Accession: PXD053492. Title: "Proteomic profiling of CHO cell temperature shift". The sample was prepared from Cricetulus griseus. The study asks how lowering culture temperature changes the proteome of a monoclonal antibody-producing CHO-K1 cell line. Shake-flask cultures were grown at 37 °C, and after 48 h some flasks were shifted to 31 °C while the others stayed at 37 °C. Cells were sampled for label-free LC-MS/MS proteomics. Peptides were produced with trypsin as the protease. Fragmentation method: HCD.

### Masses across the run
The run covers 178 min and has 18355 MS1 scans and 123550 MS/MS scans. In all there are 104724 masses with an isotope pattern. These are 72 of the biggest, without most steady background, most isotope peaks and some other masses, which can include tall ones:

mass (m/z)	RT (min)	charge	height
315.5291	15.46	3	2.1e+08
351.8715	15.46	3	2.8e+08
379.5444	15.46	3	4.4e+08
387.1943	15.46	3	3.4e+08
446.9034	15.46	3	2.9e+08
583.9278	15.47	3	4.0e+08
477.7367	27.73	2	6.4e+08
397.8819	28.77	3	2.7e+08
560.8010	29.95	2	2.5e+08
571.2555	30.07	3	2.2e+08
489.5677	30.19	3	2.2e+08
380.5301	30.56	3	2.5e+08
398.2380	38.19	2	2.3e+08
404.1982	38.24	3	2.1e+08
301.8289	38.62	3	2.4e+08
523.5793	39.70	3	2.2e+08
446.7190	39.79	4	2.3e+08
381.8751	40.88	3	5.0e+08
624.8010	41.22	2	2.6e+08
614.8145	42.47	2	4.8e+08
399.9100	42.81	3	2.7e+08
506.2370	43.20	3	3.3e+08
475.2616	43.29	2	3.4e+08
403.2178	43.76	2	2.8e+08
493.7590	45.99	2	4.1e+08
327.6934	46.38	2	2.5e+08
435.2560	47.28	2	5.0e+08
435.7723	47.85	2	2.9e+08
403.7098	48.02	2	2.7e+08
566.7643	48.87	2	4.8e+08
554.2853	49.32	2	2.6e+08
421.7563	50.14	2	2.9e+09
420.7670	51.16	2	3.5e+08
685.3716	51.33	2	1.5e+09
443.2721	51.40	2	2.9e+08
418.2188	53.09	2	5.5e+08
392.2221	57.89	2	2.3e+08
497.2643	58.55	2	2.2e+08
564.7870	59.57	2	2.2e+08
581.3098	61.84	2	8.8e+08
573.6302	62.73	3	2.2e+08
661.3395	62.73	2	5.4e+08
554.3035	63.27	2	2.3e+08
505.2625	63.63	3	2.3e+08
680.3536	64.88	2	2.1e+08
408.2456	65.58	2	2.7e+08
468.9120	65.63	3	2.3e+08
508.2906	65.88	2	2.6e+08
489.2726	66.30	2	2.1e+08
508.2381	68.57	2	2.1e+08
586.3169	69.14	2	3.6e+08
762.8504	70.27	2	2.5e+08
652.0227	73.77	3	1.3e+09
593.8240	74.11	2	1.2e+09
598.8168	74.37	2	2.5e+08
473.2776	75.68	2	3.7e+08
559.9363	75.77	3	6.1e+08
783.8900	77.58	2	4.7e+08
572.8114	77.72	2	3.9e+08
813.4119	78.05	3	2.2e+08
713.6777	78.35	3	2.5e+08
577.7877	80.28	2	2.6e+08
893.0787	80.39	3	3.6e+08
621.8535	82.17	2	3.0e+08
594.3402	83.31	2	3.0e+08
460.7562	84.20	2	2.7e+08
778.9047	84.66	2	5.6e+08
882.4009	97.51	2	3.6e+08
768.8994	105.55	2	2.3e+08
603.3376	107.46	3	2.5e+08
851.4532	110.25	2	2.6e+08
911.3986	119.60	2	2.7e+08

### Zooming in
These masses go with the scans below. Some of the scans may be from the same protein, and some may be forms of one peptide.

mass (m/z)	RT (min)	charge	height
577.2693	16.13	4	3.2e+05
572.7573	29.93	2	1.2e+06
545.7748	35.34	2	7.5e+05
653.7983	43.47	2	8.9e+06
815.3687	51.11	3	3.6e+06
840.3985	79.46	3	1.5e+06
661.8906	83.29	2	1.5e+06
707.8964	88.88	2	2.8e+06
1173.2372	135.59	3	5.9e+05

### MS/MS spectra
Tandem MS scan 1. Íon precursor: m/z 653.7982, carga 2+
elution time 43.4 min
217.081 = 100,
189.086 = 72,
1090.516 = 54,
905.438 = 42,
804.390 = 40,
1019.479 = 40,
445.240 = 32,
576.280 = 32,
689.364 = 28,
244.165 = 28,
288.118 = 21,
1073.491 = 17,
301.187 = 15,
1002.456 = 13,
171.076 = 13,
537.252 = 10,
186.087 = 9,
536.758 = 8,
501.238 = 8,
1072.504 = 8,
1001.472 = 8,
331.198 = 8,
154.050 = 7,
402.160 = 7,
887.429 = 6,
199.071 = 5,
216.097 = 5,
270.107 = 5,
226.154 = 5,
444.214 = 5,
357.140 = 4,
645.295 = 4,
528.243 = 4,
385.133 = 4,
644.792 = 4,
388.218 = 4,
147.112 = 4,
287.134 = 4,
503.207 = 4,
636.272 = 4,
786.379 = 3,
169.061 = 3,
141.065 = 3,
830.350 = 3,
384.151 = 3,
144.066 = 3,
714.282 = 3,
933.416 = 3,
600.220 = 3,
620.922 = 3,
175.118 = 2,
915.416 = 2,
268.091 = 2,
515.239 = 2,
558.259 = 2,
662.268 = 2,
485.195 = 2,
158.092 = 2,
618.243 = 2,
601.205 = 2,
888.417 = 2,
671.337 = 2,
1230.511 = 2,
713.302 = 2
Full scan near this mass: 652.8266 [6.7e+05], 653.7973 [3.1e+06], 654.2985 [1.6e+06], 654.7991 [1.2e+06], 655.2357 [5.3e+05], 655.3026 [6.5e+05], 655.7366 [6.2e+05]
Suggested sequence: SEANTDLMGGSPK
ID confidence: very high, 99%
From: Monocarboxylate transporter 1 (Slc16a1, G3IDS7)
Assignments: y1 147.11; internal AN-CO 158.09; internal AN 186.09; a2 189.09; b2-H2O 199.07; internal NT 216.10; b2 217.08; y2-H2O 226.15; y2 244.17; b3-H2O 270.11; internal ANT 287.13; b3 288.12; y3 331.20; b4-H2O 384.15; b4-NH3 385.13; y4 388.22; b4 402.16; y9-H2O 2+ 444.21; y5 445.24; b5-H2O 485.20; y10-H2O 2+ 501.24; b5 503.21; y11-H2O 2+ 536.76; y11-NH3 2+ 537.25; y6 576.28; b6-H2O 600.22; b6-NH3 601.21; prec-H2O 2+ 644.79; prec-H2O 2+ M+1 645.30; y7 689.36; b7-H2O 713.30; y8-H2O 786.38; y8 804.39; y9-H2O 887.43; y9-NH3 888.42; y9 905.44; y10-H2O 1001.47; y10-NH3 1002.46; y10 1019.48; y11-H2O 1072.50; y11-NH3 1073.49; y11 1090.52

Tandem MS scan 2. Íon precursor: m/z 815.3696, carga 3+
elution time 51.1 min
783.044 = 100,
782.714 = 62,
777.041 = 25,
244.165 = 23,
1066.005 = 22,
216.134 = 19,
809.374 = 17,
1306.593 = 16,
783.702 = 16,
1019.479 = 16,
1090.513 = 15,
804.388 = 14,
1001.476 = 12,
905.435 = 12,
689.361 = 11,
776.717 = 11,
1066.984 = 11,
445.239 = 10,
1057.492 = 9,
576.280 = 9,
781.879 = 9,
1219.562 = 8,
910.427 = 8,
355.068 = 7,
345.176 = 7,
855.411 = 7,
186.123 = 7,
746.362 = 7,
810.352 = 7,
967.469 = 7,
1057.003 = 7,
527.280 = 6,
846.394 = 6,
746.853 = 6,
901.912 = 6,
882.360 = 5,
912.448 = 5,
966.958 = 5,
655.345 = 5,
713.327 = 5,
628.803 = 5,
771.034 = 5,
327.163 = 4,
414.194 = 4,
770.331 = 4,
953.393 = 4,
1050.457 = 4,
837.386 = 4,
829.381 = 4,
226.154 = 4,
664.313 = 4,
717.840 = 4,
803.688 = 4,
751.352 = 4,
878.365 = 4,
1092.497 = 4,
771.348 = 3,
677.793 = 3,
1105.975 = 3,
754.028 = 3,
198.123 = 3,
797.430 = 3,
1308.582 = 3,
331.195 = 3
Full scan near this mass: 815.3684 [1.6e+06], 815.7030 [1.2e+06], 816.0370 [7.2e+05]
Compared with scan 1, the neutral mass is about 1137.51 Da heavier. Recurring here: scan 1's y3, y5, y6, y7, y8, y9, y10 and y11.
Suggested sequence: SKES[+79.9663]LQEAGKSEANTDLMGGSPK
ID confidence: very high, 99%
From: Monocarboxylate transporter 1 (Slc16a1, G3IDS7)
Assignments: internal GK 186.12; b2-H2O 198.12; b2 216.13; y2-H2O 226.15; y2 244.17; b3-H2O 327.16; y3 331.20; b3 345.18; b4-H3PO4 414.19; y5 445.24; b5-H3PO4 527.28; y6 576.28; b12-H3PO4 2+ 628.80; b6-H3PO4 655.35; b12 2+ 677.79; y7 689.36; b13 2+ 713.33; y14 2+ 717.84; y15 2+ 746.36; b14 2+ 770.33; y16 2+ 781.88; prec-H3PO4 3+ 782.71; prec-H3PO4 3+ M+1 783.04; y8 804.39; prec-H2O 3+ 809.37; b16-H3PO4 2+ 829.38; y17-H2O 2+ 837.39; y17 2+ 846.39; b8-H3PO4 855.41; b16 2+ 878.37; b7 882.36; y18-NH3 2+ 901.91; y9 905.44; y18 2+ 910.43; b9-H3PO4 912.45; b8 953.39; y19 2+ 966.96; y10-H2O 1001.48; y10 1019.48; y20 2+ 1050.46; y21-H3PO4 2+ 1066.01; y11 1090.51; y21-H2O 2+ 1105.98; y12 1219.56; y13 1306.59

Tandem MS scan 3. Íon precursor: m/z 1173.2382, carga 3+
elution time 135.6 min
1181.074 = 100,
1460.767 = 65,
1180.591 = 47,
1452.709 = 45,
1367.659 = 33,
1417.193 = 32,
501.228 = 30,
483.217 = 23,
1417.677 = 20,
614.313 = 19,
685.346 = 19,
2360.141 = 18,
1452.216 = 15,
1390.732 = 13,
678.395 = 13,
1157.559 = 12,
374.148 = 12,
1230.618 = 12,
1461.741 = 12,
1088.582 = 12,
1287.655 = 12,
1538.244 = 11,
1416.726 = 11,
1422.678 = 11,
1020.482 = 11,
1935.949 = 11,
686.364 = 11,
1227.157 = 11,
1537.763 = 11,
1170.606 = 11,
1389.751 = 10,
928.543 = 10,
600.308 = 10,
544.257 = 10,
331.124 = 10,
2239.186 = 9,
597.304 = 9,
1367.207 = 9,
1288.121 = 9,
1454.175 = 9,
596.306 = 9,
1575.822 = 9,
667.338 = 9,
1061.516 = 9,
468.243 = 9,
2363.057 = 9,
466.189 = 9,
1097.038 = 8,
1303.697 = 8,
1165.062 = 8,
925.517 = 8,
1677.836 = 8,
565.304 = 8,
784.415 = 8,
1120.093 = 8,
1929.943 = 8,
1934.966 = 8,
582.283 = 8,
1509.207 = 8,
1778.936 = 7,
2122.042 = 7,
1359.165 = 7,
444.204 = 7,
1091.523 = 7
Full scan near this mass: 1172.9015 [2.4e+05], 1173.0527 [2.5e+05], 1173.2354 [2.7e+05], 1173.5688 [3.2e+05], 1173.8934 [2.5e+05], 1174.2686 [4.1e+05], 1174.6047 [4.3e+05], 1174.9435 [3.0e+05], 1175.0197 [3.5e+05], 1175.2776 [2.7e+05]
Suggested sequence: unknown

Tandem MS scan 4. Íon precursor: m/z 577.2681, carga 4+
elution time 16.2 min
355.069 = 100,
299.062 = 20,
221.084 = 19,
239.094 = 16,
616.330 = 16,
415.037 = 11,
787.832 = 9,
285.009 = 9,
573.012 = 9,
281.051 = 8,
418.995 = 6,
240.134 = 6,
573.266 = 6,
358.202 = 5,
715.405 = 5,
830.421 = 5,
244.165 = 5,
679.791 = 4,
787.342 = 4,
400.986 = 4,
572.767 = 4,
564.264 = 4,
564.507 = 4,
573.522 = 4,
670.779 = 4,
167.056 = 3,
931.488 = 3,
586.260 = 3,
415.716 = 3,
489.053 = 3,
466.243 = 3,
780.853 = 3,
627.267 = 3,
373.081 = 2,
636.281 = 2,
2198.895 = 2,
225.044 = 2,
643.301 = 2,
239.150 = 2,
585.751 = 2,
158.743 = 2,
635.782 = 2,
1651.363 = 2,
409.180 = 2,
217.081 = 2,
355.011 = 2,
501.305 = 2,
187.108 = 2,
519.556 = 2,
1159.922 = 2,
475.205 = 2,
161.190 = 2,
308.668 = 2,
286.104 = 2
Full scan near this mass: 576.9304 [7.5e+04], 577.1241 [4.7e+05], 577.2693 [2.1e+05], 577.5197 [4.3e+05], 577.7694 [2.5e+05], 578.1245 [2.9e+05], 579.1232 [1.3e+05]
Suggested sequence: QKQEEGKEDDTSTDVDEKPK
ID confidence: high, 90%
From: Monocarboxylate transporter 1 (Slc16a1, G3IDS7)
Assignments: b2-H2O 239.15; b2-NH3 240.13; y2 244.17; y5 2+ 308.67; y6 2+ 358.20; y7 2+ 415.72; y8 2+ 466.24; y4 501.31; prec-H2O 4+ 572.77; prec-NH3 4+ 573.01; prec-NH3 4+ M+1 573.27; prec-NH3 4+ M+2 573.52; b10-NH3 2+ 585.75; y5 616.33; b11-H2O 2+ 635.78; b11-NH3 2+ 636.28; b5 643.30; b12-NH3 2+ 679.79; y6 715.41; b14-H2O 2+ 787.34; b14-NH3 2+ 787.83; y7 830.42; y8 931.49

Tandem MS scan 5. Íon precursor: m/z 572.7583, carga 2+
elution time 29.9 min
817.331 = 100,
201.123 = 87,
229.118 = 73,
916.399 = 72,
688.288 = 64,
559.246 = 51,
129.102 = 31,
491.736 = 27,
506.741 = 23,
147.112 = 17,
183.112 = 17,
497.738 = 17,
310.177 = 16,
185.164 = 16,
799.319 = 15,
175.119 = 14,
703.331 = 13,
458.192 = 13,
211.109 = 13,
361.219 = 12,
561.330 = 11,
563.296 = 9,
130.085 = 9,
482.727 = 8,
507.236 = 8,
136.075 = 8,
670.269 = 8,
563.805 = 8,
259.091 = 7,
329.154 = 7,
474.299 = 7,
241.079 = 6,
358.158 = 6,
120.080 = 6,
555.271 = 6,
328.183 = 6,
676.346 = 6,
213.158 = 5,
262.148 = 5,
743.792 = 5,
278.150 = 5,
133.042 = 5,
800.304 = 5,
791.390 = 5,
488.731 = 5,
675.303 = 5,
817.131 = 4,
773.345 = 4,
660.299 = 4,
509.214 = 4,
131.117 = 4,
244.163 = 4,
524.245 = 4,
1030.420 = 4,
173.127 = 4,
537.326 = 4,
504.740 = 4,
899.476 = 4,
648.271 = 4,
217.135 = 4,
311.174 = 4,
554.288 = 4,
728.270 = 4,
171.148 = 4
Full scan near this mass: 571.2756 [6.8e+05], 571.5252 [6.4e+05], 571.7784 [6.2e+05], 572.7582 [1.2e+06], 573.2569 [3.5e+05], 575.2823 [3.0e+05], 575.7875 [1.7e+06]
Suggested sequence: EVVEETEN[-17.0265]GR
ID confidence: moderate, 75%
From: Prothymosin alpha (Ptma, A0A9J7FBS8), if the peptide is right
Assignments: y1 175.12; a2 201.12; b2-H2O 211.11; b2 229.12; internal EE-H2O 241.08; internal EE 259.09; b3-H2O 310.18; b3 328.18; y3 329.15; internal VEE 358.16; y5 559.25; y6 688.29; y7-H2O 799.32; y7-NH3 800.30; y7 817.33; y8 916.40

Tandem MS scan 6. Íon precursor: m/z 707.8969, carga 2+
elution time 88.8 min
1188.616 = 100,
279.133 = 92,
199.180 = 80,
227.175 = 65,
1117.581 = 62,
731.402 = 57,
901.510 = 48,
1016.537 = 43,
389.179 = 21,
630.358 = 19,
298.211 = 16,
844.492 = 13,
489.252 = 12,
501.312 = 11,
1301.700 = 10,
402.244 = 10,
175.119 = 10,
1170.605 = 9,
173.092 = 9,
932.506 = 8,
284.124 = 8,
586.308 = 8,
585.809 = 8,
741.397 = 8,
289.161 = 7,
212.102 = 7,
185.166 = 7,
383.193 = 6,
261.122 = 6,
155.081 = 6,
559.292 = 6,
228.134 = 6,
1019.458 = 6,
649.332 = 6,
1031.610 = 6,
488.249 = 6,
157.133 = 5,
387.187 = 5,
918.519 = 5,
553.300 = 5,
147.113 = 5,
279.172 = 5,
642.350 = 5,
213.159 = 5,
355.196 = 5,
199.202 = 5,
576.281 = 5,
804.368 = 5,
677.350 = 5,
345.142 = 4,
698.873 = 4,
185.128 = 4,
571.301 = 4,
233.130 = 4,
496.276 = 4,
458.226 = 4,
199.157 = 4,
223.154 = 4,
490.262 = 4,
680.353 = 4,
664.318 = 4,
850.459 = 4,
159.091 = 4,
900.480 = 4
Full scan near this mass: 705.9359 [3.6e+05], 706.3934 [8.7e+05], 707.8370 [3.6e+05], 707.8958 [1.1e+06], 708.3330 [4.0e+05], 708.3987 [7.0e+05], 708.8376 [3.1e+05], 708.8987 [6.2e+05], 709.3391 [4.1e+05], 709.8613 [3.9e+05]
Suggested sequence: ILATDGLTEVINR
ID confidence: very high, 99%
From: 28S ribosomal protein S21 (LOC100762230, G3H2V9)
Assignments: internal AT-H2O 155.08; internal LA-CO 157.13; internal AT 173.09; y1 175.12; internal LA 185.13; internal VI-CO 185.17; a2 199.18; internal VI 213.16; b2 227.18; internal IN 228.13; y2 289.16; b3 298.21; internal ATDG 345.14; internal TDGL 387.19; y3 402.24; b5-H2O 496.28; y4 501.31; b6-H2O 553.30; y10 2+ 559.29; b6 571.30; y11-H2O 2+ 585.81; y11-H2O 2+ M+1 586.31; y5 630.36; y12-H2O 2+ 642.35; y6 731.40; y7 844.49; y8 901.51; y9 1016.54; y10 1117.58; y11-H2O 1170.61; y11 1188.62; y12 1301.70

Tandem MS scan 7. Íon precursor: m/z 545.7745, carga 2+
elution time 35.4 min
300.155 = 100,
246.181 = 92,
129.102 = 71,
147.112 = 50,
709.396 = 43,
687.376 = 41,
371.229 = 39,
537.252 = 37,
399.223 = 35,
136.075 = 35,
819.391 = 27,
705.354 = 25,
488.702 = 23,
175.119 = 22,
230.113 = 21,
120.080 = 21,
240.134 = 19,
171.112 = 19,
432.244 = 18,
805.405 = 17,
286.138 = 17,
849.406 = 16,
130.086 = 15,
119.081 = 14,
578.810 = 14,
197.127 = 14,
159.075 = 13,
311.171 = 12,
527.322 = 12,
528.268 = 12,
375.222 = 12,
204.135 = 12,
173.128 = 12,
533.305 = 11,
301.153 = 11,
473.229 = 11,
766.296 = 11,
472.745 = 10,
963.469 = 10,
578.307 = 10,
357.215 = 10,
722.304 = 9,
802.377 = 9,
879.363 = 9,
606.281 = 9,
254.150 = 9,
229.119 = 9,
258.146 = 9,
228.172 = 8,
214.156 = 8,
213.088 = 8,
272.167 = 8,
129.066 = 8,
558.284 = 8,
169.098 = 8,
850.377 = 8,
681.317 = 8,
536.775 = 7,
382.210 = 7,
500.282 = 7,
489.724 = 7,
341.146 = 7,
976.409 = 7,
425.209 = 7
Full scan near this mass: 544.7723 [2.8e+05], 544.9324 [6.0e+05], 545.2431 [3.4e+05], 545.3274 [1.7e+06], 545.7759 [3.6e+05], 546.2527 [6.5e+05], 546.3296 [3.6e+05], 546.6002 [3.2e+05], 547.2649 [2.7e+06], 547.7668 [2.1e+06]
Suggested sequence: ASLNGDSSIAR
ID confidence: high, 90%
From: tRNA (32-2'-O)-methyltransferase regulator THADA (Thada, A0A9J7G4P3)
Assignments: b2 159.08; y1 175.12; b3-H2O 254.15; y5-H2O 2+ 258.15; b5-H2O 425.21; y5 533.31; prec-H2O 2+ 536.78; y7 705.35; y8-NH3 802.38; y8 819.39

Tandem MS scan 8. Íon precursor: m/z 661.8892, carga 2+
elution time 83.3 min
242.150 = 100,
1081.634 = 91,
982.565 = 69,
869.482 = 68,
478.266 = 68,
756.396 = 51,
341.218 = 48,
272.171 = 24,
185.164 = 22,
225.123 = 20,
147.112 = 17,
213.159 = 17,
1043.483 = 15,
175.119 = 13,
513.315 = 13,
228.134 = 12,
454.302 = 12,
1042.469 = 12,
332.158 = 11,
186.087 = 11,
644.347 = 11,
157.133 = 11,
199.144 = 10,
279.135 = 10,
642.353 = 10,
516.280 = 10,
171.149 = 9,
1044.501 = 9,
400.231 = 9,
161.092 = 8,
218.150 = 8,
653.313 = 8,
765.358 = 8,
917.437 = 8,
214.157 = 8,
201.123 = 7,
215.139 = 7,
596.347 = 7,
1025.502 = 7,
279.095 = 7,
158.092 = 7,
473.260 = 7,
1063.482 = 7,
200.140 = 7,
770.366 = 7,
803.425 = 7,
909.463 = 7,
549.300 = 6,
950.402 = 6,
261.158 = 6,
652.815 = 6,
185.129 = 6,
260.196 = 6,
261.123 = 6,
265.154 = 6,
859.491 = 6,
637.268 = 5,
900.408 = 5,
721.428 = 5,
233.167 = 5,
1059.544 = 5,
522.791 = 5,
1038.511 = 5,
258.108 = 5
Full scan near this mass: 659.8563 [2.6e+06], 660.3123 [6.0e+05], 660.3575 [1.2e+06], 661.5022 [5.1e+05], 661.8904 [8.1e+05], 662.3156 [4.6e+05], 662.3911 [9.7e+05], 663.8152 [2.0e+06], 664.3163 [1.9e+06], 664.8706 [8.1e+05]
Suggested sequence: LQVILNEIQPR
ID confidence: very high, 99%
From: tRNA (32-2'-O)-methyltransferase regulator THADA (Thada, A0A9J7G4P3)
Assignments: y1-NH3 158.09; y1 175.12; internal VI-CO 185.16; internal QV-CO 200.14; internal VI 213.16; a2 214.16; b2-NH3 225.12; internal QV 228.13; b2 242.15; y2 272.17; b3 341.22; y3 400.23; b4 454.30; y4 513.32; y10-H2O 2+ 596.35; y5 642.35; y6 756.40; y7 869.48; y8 982.57; y9 1081.63

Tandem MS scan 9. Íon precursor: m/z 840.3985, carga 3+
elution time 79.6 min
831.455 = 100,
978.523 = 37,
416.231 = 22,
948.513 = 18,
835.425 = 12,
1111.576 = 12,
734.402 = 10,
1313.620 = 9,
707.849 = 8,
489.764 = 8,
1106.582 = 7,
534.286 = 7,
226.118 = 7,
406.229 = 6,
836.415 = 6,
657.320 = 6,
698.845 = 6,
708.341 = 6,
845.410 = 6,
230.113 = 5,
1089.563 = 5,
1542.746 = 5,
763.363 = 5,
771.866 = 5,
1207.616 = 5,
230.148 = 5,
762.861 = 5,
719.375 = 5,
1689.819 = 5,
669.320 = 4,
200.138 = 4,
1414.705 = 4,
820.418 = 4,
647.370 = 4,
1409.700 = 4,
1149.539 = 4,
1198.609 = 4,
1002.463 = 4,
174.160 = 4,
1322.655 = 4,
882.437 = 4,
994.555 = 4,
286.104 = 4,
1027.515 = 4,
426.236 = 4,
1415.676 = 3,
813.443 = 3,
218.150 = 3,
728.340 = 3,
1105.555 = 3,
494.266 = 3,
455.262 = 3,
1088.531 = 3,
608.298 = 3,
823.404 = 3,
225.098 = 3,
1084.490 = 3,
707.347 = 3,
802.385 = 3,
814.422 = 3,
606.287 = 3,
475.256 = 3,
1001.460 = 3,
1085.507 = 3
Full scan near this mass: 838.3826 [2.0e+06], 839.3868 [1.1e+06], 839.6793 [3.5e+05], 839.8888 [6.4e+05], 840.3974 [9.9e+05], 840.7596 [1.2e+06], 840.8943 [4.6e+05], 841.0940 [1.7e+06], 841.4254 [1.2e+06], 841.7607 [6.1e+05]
Suggested sequence: AHGHLQSATHAWEDLMC[+57.0215]GTRIK
ID confidence: very low, 30%
From: tRNA (32-2'-O)-methyltransferase regulator THADA (Thada, A0A9J7G4P3), if the peptide is right
Assignments: y3-NH3 2+ 200.14; y8 2+ 489.76; y6 734.40; b8 802.39; y8 978.52; y17 2+ 1002.46

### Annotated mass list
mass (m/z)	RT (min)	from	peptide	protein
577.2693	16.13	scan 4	QKQEEGKEDDTSTDVDEKPK	Slc16a1
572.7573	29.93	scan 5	EVVEETEN[-17.0265]GR (uncertain)	Ptma, if the peptide is right
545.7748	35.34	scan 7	ASLNGDSSIAR	Thada
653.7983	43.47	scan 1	SEANTDLMGGSPK	Slc16a1
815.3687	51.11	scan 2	SKES[+79.9663]LQEAGKSEANTDLMGGSPK	Slc16a1
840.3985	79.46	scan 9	AHGHLQSATHAWEDLMC[+57.0215]GTRIK (only a guess)	Thada, if the peptide is right
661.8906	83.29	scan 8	LQVILNEIQPR	Thada
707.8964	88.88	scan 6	ILATDGLTEVINR	28S ribosomal protein S21 (G3H2V9)
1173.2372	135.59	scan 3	not assigned	-

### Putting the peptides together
- Scans 1, 2 and 4: 3 peptides of Monocarboxylate transporter 1 (Slc16a1, G3IDS7). These scans cover residues 210-232 and 451-470 of its 494 residues.
- Scans 7 and 8: 2 peptides of tRNA (32-2'-O)-methyltransferase regulator THADA (Thada, A0A9J7G4P3). These scans cover residues 411-421 and 1013-1023 of its 1995 residues. Scan 9 may belong here too.